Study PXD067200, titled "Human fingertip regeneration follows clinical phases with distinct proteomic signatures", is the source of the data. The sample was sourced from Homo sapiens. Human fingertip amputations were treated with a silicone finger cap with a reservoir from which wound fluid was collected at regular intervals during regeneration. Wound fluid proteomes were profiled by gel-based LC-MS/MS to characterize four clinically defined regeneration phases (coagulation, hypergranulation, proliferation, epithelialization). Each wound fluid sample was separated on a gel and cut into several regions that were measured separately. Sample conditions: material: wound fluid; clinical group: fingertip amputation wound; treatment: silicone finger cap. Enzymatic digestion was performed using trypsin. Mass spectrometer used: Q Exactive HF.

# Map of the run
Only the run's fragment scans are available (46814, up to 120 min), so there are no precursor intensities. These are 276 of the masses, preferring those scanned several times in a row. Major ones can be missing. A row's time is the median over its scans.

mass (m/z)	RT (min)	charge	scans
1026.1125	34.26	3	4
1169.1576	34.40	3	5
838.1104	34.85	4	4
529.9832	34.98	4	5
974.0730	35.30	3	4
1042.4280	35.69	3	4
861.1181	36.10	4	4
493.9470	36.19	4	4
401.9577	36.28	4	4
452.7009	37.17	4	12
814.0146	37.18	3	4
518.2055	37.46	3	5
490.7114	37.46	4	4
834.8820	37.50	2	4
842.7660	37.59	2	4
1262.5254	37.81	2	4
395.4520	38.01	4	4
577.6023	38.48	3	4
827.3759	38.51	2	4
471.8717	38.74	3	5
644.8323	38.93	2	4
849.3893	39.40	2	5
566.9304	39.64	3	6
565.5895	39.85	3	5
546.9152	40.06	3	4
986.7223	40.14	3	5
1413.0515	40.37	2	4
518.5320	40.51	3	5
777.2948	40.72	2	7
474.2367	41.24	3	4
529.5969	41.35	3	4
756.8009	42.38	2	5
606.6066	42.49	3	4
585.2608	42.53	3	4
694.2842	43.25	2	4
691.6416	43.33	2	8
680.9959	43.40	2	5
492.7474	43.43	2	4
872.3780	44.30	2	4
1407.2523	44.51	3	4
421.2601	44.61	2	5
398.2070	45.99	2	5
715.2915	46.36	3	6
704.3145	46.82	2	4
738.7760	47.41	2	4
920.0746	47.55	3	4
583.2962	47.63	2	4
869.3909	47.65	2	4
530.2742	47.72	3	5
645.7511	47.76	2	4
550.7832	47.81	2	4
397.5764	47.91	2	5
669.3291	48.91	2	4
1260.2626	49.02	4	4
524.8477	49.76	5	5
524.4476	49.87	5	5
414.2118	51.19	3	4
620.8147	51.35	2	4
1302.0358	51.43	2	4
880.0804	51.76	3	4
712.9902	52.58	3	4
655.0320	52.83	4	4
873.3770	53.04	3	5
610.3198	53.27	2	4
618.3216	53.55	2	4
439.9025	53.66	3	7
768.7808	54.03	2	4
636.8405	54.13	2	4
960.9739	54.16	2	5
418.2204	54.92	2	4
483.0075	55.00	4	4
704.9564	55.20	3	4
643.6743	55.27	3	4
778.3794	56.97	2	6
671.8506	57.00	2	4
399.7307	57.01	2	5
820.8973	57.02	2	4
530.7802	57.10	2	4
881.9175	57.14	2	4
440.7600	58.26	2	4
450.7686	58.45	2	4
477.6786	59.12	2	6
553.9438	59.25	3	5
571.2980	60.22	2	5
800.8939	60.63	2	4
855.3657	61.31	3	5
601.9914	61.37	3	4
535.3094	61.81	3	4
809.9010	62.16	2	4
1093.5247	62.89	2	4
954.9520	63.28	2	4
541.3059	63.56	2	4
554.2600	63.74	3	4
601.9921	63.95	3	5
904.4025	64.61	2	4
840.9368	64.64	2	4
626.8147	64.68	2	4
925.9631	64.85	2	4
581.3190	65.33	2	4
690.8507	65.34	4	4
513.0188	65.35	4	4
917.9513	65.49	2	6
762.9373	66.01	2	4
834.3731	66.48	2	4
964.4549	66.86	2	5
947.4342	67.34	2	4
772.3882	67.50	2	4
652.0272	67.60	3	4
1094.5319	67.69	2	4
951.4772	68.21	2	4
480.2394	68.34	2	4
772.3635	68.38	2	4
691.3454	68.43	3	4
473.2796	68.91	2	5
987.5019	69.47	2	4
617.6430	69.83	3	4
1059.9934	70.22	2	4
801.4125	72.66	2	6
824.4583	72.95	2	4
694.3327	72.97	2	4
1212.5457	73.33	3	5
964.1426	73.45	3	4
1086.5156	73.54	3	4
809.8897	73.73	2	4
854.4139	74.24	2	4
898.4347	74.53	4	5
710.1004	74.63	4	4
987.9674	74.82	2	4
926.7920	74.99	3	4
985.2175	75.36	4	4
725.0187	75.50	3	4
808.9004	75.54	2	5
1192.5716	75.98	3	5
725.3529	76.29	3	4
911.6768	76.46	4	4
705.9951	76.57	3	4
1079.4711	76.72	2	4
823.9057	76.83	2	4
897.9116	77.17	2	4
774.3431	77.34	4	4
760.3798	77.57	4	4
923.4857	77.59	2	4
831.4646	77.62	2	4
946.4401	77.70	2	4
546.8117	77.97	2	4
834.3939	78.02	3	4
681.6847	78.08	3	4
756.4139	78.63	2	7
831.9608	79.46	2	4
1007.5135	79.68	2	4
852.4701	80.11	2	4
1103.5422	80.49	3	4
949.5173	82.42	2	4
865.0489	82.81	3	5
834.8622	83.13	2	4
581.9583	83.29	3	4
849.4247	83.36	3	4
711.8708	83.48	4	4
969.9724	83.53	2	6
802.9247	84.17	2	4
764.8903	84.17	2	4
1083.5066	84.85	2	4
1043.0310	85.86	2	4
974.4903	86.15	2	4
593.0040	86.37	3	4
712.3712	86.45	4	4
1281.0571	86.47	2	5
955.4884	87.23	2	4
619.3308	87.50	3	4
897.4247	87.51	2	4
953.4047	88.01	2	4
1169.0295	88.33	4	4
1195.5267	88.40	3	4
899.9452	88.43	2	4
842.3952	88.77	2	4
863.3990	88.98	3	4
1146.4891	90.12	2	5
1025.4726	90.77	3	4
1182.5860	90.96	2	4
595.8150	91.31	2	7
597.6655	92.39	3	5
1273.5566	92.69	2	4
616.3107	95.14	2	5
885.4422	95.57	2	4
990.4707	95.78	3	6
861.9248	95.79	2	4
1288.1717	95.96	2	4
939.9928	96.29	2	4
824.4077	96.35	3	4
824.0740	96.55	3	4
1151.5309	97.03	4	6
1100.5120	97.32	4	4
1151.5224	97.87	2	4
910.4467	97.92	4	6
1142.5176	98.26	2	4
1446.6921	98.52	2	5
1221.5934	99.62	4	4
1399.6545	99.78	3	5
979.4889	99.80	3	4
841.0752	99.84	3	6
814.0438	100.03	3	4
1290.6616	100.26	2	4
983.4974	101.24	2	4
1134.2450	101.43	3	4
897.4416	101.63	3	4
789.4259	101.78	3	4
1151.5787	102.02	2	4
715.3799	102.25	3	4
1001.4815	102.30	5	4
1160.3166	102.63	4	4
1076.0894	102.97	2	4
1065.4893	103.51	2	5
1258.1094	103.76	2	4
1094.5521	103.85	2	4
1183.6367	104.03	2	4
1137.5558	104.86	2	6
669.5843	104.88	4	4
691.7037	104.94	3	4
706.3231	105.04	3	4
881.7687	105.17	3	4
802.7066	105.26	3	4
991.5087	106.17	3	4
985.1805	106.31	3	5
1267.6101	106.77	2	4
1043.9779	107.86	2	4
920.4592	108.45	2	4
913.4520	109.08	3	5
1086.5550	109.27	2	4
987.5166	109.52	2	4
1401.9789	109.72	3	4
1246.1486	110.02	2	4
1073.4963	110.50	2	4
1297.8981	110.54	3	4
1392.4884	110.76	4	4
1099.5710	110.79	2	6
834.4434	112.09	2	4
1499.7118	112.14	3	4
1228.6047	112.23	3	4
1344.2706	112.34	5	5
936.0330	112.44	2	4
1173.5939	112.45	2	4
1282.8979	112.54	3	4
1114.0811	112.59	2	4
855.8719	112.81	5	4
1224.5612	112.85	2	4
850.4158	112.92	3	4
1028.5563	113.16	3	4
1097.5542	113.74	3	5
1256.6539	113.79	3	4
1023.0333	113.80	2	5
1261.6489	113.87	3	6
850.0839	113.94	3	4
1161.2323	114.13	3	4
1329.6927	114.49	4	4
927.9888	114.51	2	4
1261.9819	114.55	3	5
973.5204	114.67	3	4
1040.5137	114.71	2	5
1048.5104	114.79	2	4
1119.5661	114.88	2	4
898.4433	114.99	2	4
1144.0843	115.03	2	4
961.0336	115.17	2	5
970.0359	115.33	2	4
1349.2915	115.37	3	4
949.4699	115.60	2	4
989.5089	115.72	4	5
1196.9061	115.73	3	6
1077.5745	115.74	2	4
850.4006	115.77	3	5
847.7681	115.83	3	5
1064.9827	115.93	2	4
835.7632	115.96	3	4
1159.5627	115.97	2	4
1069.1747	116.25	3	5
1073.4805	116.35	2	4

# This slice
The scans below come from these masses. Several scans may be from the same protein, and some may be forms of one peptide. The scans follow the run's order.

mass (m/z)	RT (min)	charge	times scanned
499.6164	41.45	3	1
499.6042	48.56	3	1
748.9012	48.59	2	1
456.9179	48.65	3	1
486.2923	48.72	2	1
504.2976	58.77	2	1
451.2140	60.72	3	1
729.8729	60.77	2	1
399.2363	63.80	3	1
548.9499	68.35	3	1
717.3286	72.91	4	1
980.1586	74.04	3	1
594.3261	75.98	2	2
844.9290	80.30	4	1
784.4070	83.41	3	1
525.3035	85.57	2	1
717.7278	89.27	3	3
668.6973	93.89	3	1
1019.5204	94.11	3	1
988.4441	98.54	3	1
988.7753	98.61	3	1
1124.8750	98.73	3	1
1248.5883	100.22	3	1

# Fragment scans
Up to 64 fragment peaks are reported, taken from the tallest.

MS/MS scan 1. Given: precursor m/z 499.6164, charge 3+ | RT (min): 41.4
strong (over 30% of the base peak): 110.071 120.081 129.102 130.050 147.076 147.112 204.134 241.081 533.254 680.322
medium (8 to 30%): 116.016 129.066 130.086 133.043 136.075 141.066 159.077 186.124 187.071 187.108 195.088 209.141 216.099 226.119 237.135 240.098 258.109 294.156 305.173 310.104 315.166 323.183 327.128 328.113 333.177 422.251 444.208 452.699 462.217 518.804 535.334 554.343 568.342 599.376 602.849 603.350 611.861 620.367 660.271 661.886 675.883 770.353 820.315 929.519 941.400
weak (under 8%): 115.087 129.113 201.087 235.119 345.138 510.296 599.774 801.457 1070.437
Best match: KGHVLFRPTVSQQ
Confidence: very strong, 99%
Annotated peaks: y1 = 147.076; b2 = 186.124; b3 = 323.183; b4 = 422.251; b5 = 535.334; b9++ = 518.804; b10++ = 568.342; b11++ = 611.861; b12++ = 675.883; y1-H2O = 129.066; y1-NH3 = 130.050; y2-NH3 = 258.109; y3-NH3 = 345.138; y4-NH3 = 444.208; b3-H2O = 305.173; b9-NH3++ = 510.296; b11-H2O++ = 602.849; b11-NH3++ = 603.350; int VS = 187.108; int GH = 195.088; int HV-CO = 209.141; int SQ = 216.099; int HV = 237.135; int GHV = 294.156; int VSQ = 315.166; immonium H = 110.071; immonium F = 120.081; immonium R = 129.113

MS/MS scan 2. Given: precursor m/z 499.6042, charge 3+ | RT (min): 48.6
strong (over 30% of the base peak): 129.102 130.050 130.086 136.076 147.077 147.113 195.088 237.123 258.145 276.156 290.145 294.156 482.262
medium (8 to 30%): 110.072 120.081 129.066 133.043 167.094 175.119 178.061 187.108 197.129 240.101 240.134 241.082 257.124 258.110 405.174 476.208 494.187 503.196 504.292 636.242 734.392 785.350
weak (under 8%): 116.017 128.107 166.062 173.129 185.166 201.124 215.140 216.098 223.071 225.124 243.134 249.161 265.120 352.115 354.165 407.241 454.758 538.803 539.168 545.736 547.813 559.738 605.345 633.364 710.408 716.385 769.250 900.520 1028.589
Best match: GHVLFRPTVSQQQ
Confidence: very strong, 99%
Annotated peaks: y1 = 147.077; b2 = 195.088; b3 = 294.156; b4 = 407.241; b6 = 710.408; b8++ = 454.758; b9++ = 504.292; b10++ = 547.813; y1-H2O = 129.066; y1-NH3 = 130.050; y2-H2O = 257.124; y2-NH3 = 258.110; b10-H2O++ = 538.803; a2 = 167.094; immonium H = 110.072; immonium F = 120.081

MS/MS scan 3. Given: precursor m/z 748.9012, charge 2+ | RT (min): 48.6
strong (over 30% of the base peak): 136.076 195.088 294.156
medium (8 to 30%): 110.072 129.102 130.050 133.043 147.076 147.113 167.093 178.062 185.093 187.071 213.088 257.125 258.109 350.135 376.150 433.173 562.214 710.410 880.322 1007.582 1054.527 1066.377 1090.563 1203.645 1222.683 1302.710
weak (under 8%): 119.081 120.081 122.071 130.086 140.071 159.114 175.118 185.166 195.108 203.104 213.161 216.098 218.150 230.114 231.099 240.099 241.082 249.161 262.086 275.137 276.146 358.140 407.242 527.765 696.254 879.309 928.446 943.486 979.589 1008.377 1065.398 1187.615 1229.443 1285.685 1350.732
Same neutral mass as scan 2, in a different charge state and at about the same time. The peaks in common include scan 2's b2, b3, b4, b6 and y1.
Best match: GHVLFRPTVSQQQ
Confidence: very strong, 99%
Annotated peaks: y1 = 147.076; y2 = 275.137; y8 = 943.486; y9 = 1090.563; y10 = 1203.645; y11 = 1302.710; b2 = 195.088; b3 = 294.156; b4 = 407.242; b6 = 710.410; b9 = 1007.582; b11 = 1222.683; b12 = 1350.732; y1-NH3 = 130.050; y2-H2O = 257.125; y2-NH3 = 258.109; y11-NH3 = 1285.685; b3-H2O = 276.146; a2 = 167.093; a9 = 979.589; int VL-CO = 185.166; int VL = 213.161; int SQ = 216.098; immonium H = 110.072; immonium F = 120.081

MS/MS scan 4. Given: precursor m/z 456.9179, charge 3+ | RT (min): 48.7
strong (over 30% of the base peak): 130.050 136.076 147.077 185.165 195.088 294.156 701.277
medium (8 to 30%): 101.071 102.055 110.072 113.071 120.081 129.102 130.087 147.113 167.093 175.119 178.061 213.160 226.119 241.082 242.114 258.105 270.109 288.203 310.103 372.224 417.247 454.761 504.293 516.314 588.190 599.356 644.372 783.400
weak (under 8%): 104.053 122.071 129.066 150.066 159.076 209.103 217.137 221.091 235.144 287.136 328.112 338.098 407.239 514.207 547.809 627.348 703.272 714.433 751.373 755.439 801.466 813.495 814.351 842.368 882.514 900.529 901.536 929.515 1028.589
Relative to scan 3, this peptide measures about 128.06 Da lighter. Recurring here: scan 3's b2, b3, b4 and y1.
Best match: GHVLFRPTVSQQ
Confidence: very strong, 99%
Annotated peaks: y1 = 147.077; b2 = 195.088; b3 = 294.156; b4 = 407.239; b8++ = 454.761; b9++ = 504.293; b10++ = 547.809; y1-H2O = 129.066; y1-NH3 = 130.050; a2 = 167.093; immonium Q = 101.071; immonium H = 110.072; immonium F = 120.081

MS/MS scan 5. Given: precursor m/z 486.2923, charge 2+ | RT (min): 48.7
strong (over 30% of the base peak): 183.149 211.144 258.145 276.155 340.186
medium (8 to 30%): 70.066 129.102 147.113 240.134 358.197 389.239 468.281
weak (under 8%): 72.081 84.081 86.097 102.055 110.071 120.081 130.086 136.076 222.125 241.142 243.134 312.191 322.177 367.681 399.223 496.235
Best match: K(+27.99)ELLALEK
Confidence: very weak, 30%
Runners-up: (+27.99)-KELLALEK - very weak, 30%; something else - weak, 40%
The doubt is over which residue is modified.
Annotated peaks for the leading candidate: y1 = 147.113; y2 = 276.155; y3 = 389.239; b3 = 399.223; y1-NH3 = 130.086; y4-NH3++ = 222.125; a1 = 129.102; a2 = 258.145; int EL = 243.134; immonium K-NH3 = 84.081; immonium L/I = 86.097; immonium E = 102.055

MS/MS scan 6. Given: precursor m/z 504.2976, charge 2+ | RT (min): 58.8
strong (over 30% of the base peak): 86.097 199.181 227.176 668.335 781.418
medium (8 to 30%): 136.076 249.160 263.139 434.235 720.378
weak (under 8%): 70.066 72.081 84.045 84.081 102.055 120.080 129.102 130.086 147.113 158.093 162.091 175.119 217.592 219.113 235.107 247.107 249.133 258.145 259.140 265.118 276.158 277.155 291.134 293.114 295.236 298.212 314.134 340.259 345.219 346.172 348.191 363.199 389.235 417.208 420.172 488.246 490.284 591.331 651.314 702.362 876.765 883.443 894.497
Best match: ILLTFSTGR
Confidence: strong, 85%
Runners-up: something else - very weak, 15%
Annotated peaks: y1 = 175.119; y6 = 668.335; y7 = 781.418; y8 = 894.497; b2 = 227.176; b3 = 340.259; y1-NH3 = 158.093; y6-NH3 = 651.314; a2 = 199.181; int FS = 235.107; immonium L/I = 86.097; immonium F = 120.080

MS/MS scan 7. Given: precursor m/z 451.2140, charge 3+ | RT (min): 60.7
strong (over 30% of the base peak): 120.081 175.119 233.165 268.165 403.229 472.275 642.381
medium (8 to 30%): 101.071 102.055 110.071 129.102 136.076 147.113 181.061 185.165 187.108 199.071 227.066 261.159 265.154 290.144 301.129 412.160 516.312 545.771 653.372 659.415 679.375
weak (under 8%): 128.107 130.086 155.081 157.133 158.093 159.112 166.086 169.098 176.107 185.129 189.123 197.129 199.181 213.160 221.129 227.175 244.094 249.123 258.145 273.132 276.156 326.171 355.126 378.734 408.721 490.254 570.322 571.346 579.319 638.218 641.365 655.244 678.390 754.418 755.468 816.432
Best match: EDQYHYLLDR
Confidence: very strong, 99%
Annotated peaks: y1 = 175.119; y2 = 290.144; y3 = 403.229; y4 = 516.312; y5 = 679.375; y6 = 816.432; y6++ = 408.721; y7++ = 490.254; y1-NH3 = 158.093; y8-NH3++ = 545.771; b2-H2O = 227.066; b3-H2O = 355.126; b5-H2O = 655.244; a1 = 102.055; immonium Q = 101.071; immonium H = 110.071; immonium Y = 136.076

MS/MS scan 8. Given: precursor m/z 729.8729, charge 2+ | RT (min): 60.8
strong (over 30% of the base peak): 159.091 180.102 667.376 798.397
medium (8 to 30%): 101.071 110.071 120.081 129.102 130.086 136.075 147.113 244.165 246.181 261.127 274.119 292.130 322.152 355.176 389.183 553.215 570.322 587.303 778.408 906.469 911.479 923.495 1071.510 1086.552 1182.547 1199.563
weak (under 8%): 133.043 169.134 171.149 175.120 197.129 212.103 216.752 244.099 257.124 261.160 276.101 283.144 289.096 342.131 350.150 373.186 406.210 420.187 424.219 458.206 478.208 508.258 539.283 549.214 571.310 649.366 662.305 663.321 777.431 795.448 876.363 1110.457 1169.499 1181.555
Best match: VSWYQQPPGTAPK
Confidence: very strong, 99%
Annotated peaks: y1 = 147.113; y2 = 244.165; y6 = 570.322; y7 = 667.376; y9 = 923.495; y10 = 1086.552; b3 = 373.186; y1-H2O = 129.102; y1-NH3 = 130.086; y7-H2O = 649.366; y8-H2O = 777.431; y8-NH3 = 778.408; y9-NH3 = 906.469; b3-H2O = 355.176; int QQ = 257.124; int SW = 274.119; int YQ = 292.130; int WY-CO = 322.152; int WY = 350.150; int YQQ = 420.187; int PPGTA = 424.219; int WYQ = 478.208; immonium Q = 101.071; immonium Y = 136.075; immonium W = 159.091
Probably co-isolated: LM(+15.99)QC(+57.02)LPNPEDVK/2 at m/z 730.35, with y2 = 246.181; b2 = 261.127; b3 = 389.183; b4 = 549.214; y5 = 587.303; y7 = 798.397; y8 = 911.479; y9 = 1071.510; y10 = 1199.563

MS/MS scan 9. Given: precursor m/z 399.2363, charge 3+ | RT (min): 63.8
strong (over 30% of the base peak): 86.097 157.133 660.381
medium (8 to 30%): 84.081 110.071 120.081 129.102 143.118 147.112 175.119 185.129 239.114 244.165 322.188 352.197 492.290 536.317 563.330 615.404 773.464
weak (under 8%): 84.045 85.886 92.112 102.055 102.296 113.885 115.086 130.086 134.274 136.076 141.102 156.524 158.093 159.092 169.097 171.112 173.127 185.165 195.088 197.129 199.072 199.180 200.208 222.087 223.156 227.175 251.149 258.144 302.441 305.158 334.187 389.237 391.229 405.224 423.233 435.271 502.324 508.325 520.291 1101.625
Best match: AITHLPAGIFR
Confidence: very strong, 99%
Annotated peaks: y1 = 175.119; y2 = 322.188; y3 = 435.271; y4 = 492.290; y5 = 563.330; y6 = 660.381; y7 = 773.464; b2 = 185.129; b4 = 423.233; b5 = 536.317; y1-NH3 = 158.093; y2-NH3 = 305.158; b4-H2O = 405.224; a2 = 157.133; a5 = 508.325; int PA-CO = 141.102; int GI-CO = 143.118; int PA = 169.097; int GI = 171.112; int HL-CO = 223.156; int TH = 239.114; int HL = 251.149; int ITH-H2O = 334.187; int ITH = 352.197; immonium L/I = 86.097; immonium H = 110.071; immonium F = 120.081

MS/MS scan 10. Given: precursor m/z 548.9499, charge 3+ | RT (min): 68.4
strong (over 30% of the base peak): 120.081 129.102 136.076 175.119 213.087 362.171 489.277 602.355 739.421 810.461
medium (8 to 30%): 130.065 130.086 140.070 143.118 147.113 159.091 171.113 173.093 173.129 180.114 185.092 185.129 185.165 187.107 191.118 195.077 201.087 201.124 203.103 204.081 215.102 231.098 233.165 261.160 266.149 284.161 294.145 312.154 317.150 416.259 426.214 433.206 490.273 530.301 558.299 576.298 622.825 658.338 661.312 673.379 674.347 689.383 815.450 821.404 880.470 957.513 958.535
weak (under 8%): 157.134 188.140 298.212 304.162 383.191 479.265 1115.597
Best match: ETVAEGTFAHLSNLR
Confidence: very strong, 99%
Annotated peaks: y1 = 175.119; y4 = 489.277; y5 = 602.355; y6 = 739.421; y7 = 810.461; y8 = 957.513; y8++ = 479.265; y10 = 1115.597; y10++ = 558.299; y11++ = 622.825; y12++ = 658.338; b2 = 231.098; b2-H2O = 213.087; b3-H2O = 312.154; b4-H2O = 383.191; a2 = 203.103; immonium F = 120.081

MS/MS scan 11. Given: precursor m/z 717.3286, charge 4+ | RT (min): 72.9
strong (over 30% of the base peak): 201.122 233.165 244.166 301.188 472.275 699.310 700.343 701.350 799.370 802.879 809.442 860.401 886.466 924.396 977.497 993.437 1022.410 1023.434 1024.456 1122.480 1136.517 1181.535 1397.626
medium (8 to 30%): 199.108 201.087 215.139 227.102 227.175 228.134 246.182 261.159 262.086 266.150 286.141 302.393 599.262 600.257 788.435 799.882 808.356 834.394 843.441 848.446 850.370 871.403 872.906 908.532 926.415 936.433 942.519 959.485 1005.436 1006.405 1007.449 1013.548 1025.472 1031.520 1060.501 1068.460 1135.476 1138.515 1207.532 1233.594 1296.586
Best match: ADVQAHGEGQEFSITC(+57.02)LVDEEEM(+15.99)KK
Confidence: strong, 90%
Annotated peaks: y7 = 924.396; y10 = 1296.586; y11 = 1397.626; y11++ = 699.310; y13++ = 799.370; y14++ = 872.906; b3 = 286.141; b8 = 808.356; b10 = 993.437; b11 = 1122.480; y7-CH4SO = 860.401

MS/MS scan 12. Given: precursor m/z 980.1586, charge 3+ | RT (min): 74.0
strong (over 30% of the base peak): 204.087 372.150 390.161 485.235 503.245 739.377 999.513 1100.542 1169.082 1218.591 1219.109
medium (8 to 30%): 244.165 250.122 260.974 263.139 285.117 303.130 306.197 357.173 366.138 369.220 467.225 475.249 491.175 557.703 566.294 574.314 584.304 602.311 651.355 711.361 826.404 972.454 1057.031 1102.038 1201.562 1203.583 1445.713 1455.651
Best match: SSQSLVHSDGNTYLSWLQQRPGQPPR
Confidence: strong, 90%
Annotated peaks: y3 = 369.220; y6 = 651.355; y17++ = 999.513; y18++ = 1057.031; y19++ = 1100.542; y20++ = 1169.082; y21++ = 1218.591; b3 = 303.130; b4 = 390.161; b5 = 503.245; b6 = 602.311; b7 = 739.377; b8 = 826.404; b3-H2O = 285.117; b4-H2O = 372.150; b5-H2O = 485.235; b6-H2O = 584.304; a5 = 475.249; a6 = 574.314

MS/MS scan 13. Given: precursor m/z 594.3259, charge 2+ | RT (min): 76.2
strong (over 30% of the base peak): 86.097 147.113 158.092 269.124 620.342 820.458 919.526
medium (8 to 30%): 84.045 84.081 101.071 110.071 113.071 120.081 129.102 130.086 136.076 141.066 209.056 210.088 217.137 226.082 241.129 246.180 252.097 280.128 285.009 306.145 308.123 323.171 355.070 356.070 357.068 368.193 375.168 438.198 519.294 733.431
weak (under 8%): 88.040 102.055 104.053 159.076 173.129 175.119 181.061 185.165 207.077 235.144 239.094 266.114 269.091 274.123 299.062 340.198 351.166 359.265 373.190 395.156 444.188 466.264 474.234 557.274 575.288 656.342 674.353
Best match: (+26.02)-NQVSLTC(+57.02)LVK
Confidence: moderate, 80%
Runners-up: something else - very weak, 20%
Annotated peaks: y1 = 147.113; y2 = 246.180; y3 = 359.265; y4 = 519.294; y5 = 620.342; y6 = 733.431; y7 = 820.458; y8 = 919.526; b1 = 141.066; b2 = 269.124; b3 = 368.193; y1-H2O = 129.102; y1-NH3 = 130.086; b2-NH3 = 252.097; b3-NH3 = 351.166; b4-NH3 = 438.198; a1 = 113.071; a2 = 241.129; a3 = 340.198; int C(+57.02)L = 274.123; int C(+57.02)LV = 373.190; int LTC(+57.02) = 375.168; int TC(+57.02)LV = 474.234; immonium Q-NH3 = 84.045; immonium K-NH3 = 84.081; immonium L/I = 86.097; immonium Q = 101.071

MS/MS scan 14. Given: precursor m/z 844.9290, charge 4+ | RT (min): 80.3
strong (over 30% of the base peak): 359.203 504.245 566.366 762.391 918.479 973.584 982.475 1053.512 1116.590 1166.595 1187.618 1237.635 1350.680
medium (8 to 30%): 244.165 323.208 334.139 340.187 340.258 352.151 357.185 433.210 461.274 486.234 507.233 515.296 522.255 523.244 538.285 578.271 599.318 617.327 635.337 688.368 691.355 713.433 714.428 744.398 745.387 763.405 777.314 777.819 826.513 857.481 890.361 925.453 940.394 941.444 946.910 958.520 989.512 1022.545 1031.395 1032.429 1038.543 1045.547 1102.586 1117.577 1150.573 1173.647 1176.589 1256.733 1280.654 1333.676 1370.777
Best match: SC(+57.02)DK(+42.05)THTC(+57.02)PPC(+57.02)PAPELLGGPSVFLFPPKPK
Confidence: very weak, 35%
Runners-up: something else - moderate, 65%
Annotated peaks: y2 = 244.165; y5 = 566.366; y6 = 713.433; y7 = 826.513; y8 = 973.584; y11 = 1256.733; y13 = 1370.777; b8 = 1032.429; b13++ = 777.819

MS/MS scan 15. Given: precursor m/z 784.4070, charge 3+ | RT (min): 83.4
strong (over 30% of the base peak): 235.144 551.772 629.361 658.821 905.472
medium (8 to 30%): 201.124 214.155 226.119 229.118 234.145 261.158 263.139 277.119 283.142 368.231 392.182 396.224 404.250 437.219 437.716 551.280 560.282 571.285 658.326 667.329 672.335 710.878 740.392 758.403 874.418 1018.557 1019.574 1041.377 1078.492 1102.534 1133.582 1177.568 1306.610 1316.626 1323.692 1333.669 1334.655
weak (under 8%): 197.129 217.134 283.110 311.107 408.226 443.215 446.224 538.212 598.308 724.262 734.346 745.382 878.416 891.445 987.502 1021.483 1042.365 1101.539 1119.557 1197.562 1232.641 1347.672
Best match: QLVHHFEIDVDIFEPQGISK
Confidence: very strong, 99%
Annotated peaks: y2 = 234.145; y4 = 404.250; y6 = 629.361; y7 = 758.403; y8 = 905.472; y9 = 1018.557; y10 = 1133.582; y11 = 1232.641; y12 = 1347.672; b7 = 891.445; b7++ = 446.224; b9 = 1119.557; b9++ = 560.282; b11++ = 667.329; y7-H2O = 740.392; b5-NH3 = 598.308; b6-NH3 = 745.382; b7-NH3 = 874.418; b7-H2O++ = 437.219; b7-NH3++ = 437.716; b8-NH3 = 987.502; b9-H2O = 1101.539; b9-NH3 = 1102.534; b9-H2O++ = 551.280; b9-NH3++ = 551.772; b11-NH3 = 1316.626; b11-H2O++ = 658.326; b11-NH3++ = 658.821; a2 = 214.155; int IS = 201.124; int PQ = 226.119; int ID = 229.118; int IF = 261.158; int FE = 277.119; int PQG = 283.142; int PQGI = 396.224; int IDVD = 443.215

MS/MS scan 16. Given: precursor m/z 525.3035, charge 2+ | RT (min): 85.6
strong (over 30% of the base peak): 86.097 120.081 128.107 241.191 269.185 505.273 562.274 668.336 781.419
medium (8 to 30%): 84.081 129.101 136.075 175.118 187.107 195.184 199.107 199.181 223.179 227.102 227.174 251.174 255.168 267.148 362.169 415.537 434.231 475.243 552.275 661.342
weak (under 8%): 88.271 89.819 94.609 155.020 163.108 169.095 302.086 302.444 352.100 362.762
Relative to scan 6, this peptide measures about 42.01 Da heavier. The peaks in common include that scan's y1, y6 and y7. Shifted by that mass: scan 6's b2 to 269.185.
Best match: (+42.01)-ILLTFSTGR
Confidence: strong, 90%
Annotated peaks: y1 = 175.118; y6 = 668.336; y7 = 781.419; b2 = 269.185; b2-H2O = 251.174; a1 = 128.107; a2 = 241.191; int LL-CO = 199.181; int LL = 227.174; immonium L/I = 86.097; immonium F = 120.081

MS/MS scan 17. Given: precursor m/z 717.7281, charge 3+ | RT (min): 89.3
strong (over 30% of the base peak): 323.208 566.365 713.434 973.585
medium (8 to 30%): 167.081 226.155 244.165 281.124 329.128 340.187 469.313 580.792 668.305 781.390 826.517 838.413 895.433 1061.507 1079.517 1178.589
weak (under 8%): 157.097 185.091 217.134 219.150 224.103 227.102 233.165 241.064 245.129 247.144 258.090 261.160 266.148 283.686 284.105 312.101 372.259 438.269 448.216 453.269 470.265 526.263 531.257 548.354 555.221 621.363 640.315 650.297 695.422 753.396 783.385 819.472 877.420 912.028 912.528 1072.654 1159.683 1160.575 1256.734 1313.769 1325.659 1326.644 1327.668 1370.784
Best match: C(+57.02)PAPELLGGPSVFLFPPKPK
Confidence: very strong, 98%
Annotated peaks: y2 = 244.165; y3 = 372.259; y4 = 469.313; y5 = 566.365; y5++ = 283.686; y6 = 713.434; y7 = 826.517; y8 = 973.585; y9 = 1072.654; y10 = 1159.683; y11 = 1256.734; y12 = 1313.769; y13 = 1370.784; y17++ = 912.028; b2 = 258.090; b3 = 329.128; b5 = 555.221; b6 = 668.305; b7 = 781.390; b8 = 838.413; b9 = 895.433; b11 = 1079.517; b12 = 1178.589; b13 = 1325.659; y2-H2O = 226.155; b6-H2O = 650.297; b9-H2O = 877.420; b11-H2O = 1061.507; b12-H2O = 1160.575; a6 = 640.315; a7 = 753.396; int PS-CO = 157.097; int PS-H2O = 167.081; int PS = 185.091; int FP-CO = 217.134; int VF-CO = 219.150; int PE = 227.102; int FL-CO = 233.165; int FP = 245.129; int VF = 247.144; int FL = 261.160; int PAP = 266.148; int PPK = 323.208; int PEL = 340.187; int PELL = 453.269; int PAPELL = 621.363; y17++ isotope = 912.528

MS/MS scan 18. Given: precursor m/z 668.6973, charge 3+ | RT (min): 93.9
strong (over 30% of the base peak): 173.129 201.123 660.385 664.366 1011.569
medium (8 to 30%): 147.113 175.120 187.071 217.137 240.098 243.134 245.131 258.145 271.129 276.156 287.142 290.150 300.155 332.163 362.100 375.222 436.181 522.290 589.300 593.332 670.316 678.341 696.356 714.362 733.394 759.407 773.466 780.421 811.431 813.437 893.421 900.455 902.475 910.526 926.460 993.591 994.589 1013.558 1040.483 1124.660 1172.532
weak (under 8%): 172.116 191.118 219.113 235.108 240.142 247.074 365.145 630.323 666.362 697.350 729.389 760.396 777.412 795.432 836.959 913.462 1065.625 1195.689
Relative to scan 9, the neutral mass is about 808.38 Da heavier. Recurring here: scan 9's y1, y6 and y7.
Best match: SLMLSYNAITHLPAGIFR
Confidence: very strong, 99%
Annotated peaks: y1 = 175.120; y6 = 660.385; y7 = 773.466; y8 = 910.526; y9 = 1011.569; y10 = 1124.660; y11 = 1195.689; y14++ = 780.421; y15++ = 836.959; y16++ = 902.475; b2 = 201.123; b3 = 332.163; a2 = 173.129; int SYN = 365.145; int SYNA = 436.181

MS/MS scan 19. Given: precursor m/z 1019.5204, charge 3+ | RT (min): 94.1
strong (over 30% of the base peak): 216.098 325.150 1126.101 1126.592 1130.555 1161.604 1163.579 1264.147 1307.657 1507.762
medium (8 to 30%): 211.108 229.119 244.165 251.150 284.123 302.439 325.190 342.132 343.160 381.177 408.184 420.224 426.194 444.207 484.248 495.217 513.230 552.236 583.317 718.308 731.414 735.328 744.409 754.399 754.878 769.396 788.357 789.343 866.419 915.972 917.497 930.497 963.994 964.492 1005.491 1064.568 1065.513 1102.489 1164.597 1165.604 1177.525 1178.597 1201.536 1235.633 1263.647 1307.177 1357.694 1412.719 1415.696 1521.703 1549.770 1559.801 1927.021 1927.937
Best match: EVNTSGFAPARPPPQPGSTTFWAWSVLR
Confidence: strong, 90%
Annotated peaks: y6 = 731.414; y7 = 917.497; y8 = 1064.568; y9 = 1165.604; y9++ = 583.317; y13 = 1507.762; y13++ = 754.399; y17 = 1927.021; y17++ = 963.994; y20++ = 1126.101; y21++ = 1161.604; y23++ = 1263.647; y24++ = 1307.177; y25++ = 1357.694; b2 = 229.119; b3 = 343.160; b4 = 444.207; b7 = 735.328; b11 = 1130.555; b15 = 1549.770; b22++ = 1163.579; b2-H2O = 211.108; b3-H2O = 325.150; b4-H2O = 426.194; b5-H2O = 513.230; b7-NH3 = 718.308; b8-H2O = 788.357; b8-NH3 = 789.343; b13-NH3 = 1307.657; int NT = 216.098; int PPPQ = 420.224; y17++ isotope = 964.492; y20++ isotope = 1126.592; y23++ isotope = 1264.147

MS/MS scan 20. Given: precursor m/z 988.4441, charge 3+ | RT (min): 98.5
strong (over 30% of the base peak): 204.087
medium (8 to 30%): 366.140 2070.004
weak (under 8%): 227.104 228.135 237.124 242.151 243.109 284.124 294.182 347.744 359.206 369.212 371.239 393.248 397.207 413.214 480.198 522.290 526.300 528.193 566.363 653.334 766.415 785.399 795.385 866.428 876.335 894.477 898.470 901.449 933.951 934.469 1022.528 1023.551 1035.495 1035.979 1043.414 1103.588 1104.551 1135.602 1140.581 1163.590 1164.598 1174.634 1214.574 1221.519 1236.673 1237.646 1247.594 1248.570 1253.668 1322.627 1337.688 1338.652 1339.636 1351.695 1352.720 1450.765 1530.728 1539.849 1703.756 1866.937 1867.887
Best match: LGAC(+57.02)N(+1095.40)DTLQQLMEVFK picked at isotope +1
Confidence: strong, 90%
Annotated peaks: y2 = 294.182; y3 = 393.248; y4 = 522.290; y5 = 653.334; y6 = 766.415; y7 = 894.477; y8 = 1022.528; y9 = 1135.602; y10 = 1236.673; y11 = 1351.695; b3 = 242.151; b11 = 1214.574; b15-NH3 = 1703.756; oxonium HexNAc = 204.087; oxonium HexHexNAc = 366.140; oxonium Hex2HexNAc = 528.193; Y0++ = 933.951; Y1++ = 1035.495; Y0 = 1866.937; Y1 = 2070.004

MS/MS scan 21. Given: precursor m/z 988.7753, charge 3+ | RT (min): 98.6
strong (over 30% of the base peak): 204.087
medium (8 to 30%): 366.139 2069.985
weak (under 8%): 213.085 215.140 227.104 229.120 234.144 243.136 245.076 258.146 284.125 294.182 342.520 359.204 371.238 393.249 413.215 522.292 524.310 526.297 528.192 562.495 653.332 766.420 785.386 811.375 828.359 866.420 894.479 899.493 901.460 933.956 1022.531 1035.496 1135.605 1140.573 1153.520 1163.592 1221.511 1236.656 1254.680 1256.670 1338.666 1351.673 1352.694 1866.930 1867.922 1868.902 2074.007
Best match: LGAC(+57.02)N(+1095.40)DTLQQLMEVFK picked at isotope +2
Confidence: strong, 90%
Annotated peaks: y2 = 294.182; y3 = 393.249; y4 = 522.292; y5 = 653.332; y6 = 766.420; y7 = 894.479; y8 = 1022.531; y9 = 1135.605; y10 = 1236.656; y11 = 1351.673; b8-NH3 = 828.359; oxonium HexNAc = 204.087; oxonium HexHexNAc = 366.139; oxonium Hex2HexNAc = 528.192; Y0++ = 933.956; Y1++ = 1035.496; Y0 = 1866.930; Y1 = 2069.985; int TL = 215.140; int EV = 229.120; Y0 isotope = 1867.922

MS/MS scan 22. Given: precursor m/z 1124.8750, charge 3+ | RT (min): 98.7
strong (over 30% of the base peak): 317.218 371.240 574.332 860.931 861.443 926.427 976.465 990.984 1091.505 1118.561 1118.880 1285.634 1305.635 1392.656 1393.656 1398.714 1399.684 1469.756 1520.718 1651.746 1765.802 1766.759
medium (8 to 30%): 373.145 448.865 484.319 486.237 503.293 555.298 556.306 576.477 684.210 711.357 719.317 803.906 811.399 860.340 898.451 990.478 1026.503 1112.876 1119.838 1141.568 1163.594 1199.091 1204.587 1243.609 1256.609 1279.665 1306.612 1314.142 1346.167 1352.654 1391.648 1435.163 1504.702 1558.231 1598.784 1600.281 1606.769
Best match: NLSQILSDREEIAHNMQSTLDDATDAWGIK picked at isotope +1
Confidence: strong, 90%
Annotated peaks: y3 = 317.218; y4 = 503.293; y5 = 574.332; y8 = 861.443; y9 = 976.465; y10 = 1091.505; y11 = 1204.587; y12 = 1305.635; y13 = 1392.656; y14 = 1520.718; y15 = 1651.746; y16 = 1765.802; b5 = 556.306; b11 = 1285.634; b12 = 1398.714; b13 = 1469.756; b14++ = 803.906; b15++ = 860.931; b17++ = 990.478; b26++ = 1435.163; b17++ isotope = 990.984; y13 isotope = 1393.656

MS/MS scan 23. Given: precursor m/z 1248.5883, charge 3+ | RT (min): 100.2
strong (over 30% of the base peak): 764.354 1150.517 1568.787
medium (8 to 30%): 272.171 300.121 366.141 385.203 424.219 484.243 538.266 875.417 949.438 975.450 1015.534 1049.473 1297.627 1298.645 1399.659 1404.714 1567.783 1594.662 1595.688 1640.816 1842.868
Best match: NQVSLTC(+57.02)LVK(+57.02)GFYPSDIAVEWESNGQPENNYK
Confidence: very weak, 35%
Runners-up: something else - moderate, 65%
Annotated peaks: y3 = 424.219; y4 = 538.266; y6 = 764.354; y8 = 949.438; y10 = 1150.517; y13 = 1594.662; b9 = 1015.534; b12 = 1404.714; b13 = 1567.783; b22++ = 1297.627; int PSD = 300.121

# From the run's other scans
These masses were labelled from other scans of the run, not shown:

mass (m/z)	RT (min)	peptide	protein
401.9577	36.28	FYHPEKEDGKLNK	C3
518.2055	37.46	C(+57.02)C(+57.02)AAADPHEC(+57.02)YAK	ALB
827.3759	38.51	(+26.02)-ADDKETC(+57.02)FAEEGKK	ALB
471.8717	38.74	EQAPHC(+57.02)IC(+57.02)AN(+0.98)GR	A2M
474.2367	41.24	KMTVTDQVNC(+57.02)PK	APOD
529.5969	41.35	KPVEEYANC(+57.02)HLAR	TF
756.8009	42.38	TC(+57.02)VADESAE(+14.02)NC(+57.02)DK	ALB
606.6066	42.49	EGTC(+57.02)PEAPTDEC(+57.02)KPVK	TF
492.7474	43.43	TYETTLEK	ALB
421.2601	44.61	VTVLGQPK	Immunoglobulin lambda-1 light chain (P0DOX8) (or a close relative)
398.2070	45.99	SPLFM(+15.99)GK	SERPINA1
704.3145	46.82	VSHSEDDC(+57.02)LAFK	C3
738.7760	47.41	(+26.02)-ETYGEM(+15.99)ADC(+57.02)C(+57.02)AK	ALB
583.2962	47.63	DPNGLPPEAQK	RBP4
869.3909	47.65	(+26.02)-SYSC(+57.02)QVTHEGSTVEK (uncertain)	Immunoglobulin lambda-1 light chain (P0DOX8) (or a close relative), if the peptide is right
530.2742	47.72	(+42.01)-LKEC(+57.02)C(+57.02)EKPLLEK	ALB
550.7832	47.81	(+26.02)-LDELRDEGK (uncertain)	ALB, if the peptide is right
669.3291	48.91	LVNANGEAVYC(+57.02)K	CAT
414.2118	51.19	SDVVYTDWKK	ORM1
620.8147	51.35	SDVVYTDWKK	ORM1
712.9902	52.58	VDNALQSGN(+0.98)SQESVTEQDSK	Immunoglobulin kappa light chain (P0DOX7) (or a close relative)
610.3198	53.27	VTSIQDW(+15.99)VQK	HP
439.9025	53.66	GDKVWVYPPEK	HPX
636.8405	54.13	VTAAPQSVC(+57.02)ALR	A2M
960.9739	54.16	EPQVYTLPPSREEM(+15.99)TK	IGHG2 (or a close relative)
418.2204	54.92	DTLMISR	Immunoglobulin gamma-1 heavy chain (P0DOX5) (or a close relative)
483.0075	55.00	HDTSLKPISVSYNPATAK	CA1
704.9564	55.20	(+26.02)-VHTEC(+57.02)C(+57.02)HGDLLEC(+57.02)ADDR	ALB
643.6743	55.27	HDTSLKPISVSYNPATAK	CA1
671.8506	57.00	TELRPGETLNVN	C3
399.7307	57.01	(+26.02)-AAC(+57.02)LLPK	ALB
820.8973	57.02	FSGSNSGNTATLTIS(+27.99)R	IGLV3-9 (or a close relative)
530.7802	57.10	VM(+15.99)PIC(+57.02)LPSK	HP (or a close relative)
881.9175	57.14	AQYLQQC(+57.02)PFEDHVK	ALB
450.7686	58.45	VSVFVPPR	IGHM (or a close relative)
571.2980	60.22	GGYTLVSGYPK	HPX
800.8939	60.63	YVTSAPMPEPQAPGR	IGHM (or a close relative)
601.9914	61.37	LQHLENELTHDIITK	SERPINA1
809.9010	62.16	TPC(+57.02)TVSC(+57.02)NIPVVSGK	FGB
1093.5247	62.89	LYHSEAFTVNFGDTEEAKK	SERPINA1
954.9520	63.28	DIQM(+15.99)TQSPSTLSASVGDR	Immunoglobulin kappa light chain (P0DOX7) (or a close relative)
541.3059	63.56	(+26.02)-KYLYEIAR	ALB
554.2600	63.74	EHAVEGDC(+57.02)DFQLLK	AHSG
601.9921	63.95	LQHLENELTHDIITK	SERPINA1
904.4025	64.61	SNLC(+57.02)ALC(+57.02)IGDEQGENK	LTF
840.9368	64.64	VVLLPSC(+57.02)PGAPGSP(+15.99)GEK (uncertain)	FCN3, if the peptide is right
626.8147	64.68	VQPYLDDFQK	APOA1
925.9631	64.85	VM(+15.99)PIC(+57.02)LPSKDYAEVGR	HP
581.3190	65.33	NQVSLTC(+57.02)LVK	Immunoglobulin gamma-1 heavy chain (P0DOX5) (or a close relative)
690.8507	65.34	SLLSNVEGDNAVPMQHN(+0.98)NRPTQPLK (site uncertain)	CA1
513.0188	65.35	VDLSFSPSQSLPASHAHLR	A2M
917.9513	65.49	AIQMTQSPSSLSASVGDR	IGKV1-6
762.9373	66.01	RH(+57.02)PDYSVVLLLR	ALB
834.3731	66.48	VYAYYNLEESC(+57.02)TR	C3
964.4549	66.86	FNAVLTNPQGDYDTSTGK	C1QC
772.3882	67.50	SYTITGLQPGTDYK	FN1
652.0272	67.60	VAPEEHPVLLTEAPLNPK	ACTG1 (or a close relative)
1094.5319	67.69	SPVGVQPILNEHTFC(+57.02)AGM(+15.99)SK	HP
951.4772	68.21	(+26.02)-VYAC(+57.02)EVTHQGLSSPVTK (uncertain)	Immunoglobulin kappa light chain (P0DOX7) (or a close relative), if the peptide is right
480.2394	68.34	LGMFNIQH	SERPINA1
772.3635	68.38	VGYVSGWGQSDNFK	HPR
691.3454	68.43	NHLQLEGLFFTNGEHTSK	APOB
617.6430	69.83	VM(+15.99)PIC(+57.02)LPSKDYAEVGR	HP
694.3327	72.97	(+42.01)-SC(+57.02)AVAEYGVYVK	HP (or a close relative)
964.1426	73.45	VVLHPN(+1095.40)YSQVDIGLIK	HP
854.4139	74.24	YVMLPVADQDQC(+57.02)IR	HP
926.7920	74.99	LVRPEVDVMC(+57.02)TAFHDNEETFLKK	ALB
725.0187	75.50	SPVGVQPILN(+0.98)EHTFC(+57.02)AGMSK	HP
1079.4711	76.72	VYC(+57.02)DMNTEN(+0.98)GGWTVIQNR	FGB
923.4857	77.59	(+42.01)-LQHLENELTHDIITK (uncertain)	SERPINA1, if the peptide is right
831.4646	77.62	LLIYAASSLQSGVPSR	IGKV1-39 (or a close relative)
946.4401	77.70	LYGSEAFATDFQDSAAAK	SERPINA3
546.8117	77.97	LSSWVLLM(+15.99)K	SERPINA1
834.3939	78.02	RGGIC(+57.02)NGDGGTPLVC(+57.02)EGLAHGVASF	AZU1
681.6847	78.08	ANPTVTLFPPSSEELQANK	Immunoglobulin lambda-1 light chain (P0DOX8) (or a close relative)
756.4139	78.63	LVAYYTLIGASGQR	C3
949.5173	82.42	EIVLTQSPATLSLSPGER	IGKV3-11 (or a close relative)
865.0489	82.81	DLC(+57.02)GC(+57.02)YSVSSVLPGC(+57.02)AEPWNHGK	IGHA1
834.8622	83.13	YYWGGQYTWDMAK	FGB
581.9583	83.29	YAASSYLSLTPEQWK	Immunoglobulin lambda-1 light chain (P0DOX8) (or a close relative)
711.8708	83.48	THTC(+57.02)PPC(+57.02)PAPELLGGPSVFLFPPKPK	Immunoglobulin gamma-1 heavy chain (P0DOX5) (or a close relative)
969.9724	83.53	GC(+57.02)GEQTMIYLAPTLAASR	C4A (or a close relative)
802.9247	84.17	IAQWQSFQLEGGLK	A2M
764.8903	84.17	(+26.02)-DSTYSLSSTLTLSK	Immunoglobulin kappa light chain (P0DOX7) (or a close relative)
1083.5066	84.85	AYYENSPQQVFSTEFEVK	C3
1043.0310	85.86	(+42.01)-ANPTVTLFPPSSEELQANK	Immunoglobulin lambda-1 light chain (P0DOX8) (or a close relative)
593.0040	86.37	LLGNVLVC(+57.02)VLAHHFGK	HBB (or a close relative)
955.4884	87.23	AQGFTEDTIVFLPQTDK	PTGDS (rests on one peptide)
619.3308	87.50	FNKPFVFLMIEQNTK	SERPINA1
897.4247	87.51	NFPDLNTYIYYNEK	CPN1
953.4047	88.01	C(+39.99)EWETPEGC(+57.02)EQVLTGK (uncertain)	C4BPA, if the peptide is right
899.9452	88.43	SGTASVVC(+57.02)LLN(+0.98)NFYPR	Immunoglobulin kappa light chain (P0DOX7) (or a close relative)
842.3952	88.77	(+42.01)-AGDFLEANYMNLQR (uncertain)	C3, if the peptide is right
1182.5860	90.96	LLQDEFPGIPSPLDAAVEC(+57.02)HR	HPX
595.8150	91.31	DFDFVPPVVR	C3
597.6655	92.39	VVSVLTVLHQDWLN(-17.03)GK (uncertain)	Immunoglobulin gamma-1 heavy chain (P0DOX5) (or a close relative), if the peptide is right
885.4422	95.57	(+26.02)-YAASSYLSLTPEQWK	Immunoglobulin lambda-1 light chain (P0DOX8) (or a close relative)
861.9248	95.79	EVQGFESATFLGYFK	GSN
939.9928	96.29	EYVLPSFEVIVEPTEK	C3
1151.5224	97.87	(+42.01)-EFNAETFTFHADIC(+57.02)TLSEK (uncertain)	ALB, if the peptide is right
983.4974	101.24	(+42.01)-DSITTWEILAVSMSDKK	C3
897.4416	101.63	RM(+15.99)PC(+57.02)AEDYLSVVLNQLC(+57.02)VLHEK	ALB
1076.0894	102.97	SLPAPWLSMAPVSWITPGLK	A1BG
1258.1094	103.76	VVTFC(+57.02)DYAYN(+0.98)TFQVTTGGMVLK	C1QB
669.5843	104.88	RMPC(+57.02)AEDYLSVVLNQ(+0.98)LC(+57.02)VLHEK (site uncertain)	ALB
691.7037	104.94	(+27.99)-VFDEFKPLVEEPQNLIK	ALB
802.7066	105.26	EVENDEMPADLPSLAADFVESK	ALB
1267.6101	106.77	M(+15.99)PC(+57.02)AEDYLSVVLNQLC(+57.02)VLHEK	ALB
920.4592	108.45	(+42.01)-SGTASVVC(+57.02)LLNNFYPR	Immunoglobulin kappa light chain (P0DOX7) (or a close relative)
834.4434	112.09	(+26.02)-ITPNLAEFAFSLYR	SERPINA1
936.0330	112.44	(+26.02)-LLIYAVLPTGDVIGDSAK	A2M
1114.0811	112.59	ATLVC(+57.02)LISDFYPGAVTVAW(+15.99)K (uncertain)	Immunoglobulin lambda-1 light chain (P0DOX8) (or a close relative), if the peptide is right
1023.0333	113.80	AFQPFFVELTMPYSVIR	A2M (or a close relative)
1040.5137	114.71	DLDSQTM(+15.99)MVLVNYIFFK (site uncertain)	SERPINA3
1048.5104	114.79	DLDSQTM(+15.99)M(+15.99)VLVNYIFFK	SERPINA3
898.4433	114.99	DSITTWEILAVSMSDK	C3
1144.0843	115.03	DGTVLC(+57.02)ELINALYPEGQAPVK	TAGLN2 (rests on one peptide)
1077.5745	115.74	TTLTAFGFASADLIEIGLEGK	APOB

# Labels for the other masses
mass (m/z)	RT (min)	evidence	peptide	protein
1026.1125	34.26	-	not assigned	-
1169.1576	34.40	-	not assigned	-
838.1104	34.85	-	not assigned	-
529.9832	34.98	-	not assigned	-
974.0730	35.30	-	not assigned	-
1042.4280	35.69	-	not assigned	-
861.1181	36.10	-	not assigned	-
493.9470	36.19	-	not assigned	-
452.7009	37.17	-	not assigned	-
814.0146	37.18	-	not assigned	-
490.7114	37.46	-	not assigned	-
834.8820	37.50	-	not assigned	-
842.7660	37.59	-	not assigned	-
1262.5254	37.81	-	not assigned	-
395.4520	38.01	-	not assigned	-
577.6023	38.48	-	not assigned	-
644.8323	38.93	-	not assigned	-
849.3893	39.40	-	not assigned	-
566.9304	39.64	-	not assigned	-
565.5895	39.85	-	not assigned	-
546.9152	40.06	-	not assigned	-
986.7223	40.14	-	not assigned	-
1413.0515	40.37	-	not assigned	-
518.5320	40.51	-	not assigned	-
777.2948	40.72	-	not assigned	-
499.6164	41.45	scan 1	KGHVLFRPTVSQQ	ITIH1
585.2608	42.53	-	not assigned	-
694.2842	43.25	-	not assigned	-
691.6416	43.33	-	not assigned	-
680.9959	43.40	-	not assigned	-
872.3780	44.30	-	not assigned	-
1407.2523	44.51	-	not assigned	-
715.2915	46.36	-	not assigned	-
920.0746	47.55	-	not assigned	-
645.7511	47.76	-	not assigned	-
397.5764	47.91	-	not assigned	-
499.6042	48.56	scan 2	GHVLFRPTVSQQQ	ITIH1
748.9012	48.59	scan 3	GHVLFRPTVSQQQ	ITIH1
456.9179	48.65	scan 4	GHVLFRPTVSQQ	ITIH1
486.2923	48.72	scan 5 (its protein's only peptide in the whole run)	K(+27.99)ELLALEK (only a guess)	EVPL, if the peptide is right (rests on one peptide)
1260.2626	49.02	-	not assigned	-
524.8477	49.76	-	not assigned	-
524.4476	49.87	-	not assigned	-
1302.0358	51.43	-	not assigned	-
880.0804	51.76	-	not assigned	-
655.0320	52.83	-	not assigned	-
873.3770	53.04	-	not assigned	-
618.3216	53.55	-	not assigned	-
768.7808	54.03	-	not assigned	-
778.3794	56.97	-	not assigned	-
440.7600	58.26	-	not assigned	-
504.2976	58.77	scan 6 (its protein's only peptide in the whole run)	ILLTFSTGR	MMP16 (rests on one peptide)
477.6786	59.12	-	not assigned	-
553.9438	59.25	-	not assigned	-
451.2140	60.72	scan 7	EDQYHYLLDR	SERPINA5
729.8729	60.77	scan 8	VSWYQQPPGTAPK	IGLV2-18
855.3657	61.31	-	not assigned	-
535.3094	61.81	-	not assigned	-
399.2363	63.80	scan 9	AITHLPAGIFR	CPN2
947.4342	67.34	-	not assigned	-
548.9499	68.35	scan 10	ETVAEGTFAHLSNLR	CPN2
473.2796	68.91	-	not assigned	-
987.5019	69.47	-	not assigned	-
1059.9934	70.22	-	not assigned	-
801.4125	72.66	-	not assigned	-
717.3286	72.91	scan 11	ADVQAHGEGQEFSITC(+57.02)LVDEEEM(+15.99)KK	ITIH1
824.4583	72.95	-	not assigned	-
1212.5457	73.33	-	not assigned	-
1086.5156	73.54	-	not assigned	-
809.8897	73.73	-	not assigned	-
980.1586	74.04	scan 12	SSQSLVHSDGNTYLSWLQQRPGQPPR	IGKV2D-24 (or a close relative)
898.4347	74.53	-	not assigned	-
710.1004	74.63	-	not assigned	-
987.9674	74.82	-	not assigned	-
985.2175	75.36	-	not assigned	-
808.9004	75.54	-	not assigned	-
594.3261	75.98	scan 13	(+26.02)-NQVSLTC(+57.02)LVK (uncertain)	Immunoglobulin gamma-1 heavy chain (P0DOX5) (or a close relative), if the peptide is right
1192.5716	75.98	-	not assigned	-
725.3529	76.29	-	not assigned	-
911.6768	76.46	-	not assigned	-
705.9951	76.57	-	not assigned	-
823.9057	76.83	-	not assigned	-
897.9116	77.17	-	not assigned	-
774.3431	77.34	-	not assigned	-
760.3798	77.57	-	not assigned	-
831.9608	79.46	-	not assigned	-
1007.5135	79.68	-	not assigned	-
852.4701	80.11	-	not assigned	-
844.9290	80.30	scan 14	SC(+57.02)DK(+42.05)THTC(+57.02)PPC(+57.02)PAPELLGGPSVFLFPPKPK (only a guess)	Immunoglobulin gamma-1 heavy chain (P0DOX5) (or a close relative), if the peptide is right
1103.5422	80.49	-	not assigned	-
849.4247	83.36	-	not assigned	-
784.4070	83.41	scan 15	QLVHHFEIDVDIFEPQGISK	ITIH1
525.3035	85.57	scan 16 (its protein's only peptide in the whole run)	(+42.01)-ILLTFSTGR	MMP16 (rests on one peptide)
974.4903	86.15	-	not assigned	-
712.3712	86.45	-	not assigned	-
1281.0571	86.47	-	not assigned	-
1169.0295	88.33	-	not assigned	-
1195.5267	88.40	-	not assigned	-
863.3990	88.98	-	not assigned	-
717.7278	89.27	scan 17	C(+57.02)PAPELLGGPSVFLFPPKPK	Immunoglobulin gamma-1 heavy chain (P0DOX5) (or a close relative)
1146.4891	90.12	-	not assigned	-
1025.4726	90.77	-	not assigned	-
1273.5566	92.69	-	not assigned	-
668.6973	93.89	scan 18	SLMLSYNAITHLPAGIFR	CPN2
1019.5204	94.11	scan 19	EVNTSGFAPARPPPQPGSTTFWAWSVLR	Immunoglobulin delta heavy chain (P0DOX3)
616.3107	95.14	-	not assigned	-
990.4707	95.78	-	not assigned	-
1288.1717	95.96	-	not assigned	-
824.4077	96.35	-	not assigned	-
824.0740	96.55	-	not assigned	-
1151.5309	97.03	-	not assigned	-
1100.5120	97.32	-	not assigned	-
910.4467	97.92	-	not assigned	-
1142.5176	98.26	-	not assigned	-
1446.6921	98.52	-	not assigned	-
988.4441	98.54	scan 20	LGAC(+57.02)N(+1095.40)DTLQQLMEVFK picked at isotope +1	SERPINC1
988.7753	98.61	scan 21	LGAC(+57.02)N(+1095.40)DTLQQLMEVFK picked at isotope +2	SERPINC1
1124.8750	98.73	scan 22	NLSQILSDREEIAHNMQSTLDDATDAWGIK picked at isotope +1	STOM
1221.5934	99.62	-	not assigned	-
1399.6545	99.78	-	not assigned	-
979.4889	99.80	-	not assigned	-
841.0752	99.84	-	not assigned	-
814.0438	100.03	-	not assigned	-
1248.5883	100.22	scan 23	NQVSLTC(+57.02)LVK(+57.02)GFYPSDIAVEWESNGQPENNYK (only a guess)	Immunoglobulin gamma-1 heavy chain (P0DOX5) (or a close relative), if the peptide is right
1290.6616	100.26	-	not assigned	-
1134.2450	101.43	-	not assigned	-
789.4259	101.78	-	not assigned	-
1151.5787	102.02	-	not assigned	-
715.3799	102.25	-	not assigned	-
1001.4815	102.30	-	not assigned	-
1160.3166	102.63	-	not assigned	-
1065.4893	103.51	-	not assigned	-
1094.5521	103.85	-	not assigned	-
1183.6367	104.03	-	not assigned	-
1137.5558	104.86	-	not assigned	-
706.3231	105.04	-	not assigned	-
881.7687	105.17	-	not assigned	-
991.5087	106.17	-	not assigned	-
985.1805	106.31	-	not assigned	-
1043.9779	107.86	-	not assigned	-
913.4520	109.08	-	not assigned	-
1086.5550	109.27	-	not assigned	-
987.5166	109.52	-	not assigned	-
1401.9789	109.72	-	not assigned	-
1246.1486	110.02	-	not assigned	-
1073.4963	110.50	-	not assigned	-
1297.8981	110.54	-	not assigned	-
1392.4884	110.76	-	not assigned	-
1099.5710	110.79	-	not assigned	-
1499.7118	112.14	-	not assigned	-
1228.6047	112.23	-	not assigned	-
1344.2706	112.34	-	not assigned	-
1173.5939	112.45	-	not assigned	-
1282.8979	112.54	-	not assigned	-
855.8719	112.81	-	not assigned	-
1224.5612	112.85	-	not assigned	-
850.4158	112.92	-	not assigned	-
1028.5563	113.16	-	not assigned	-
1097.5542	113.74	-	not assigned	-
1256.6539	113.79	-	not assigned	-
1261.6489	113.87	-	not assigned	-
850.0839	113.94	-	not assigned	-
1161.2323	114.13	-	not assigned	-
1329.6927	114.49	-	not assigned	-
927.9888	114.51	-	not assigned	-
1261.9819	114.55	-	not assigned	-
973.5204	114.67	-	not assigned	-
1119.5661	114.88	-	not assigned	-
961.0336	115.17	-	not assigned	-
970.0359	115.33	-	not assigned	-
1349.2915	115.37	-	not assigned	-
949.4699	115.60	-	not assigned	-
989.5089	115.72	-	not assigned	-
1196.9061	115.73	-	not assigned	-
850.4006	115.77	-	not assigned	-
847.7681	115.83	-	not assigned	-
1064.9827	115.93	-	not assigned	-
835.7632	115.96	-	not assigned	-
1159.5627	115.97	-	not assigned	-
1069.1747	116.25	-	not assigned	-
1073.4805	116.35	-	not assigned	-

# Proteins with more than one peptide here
- Scans 1, 2, 3, 4, 11 and 15: 5 peptides of Inter-alpha-trypsin inhibitor heavy chain H1 (ITIH1, P19827). These scans cover residues 185-204, 229-242 and 525-549 of its 911 residues.
- Scans 9, 10 and 18: 3 peptides of Carboxypeptidase N subunit 2 (CPN2, P22792). These scans cover residues 302-334 of its 545 residues.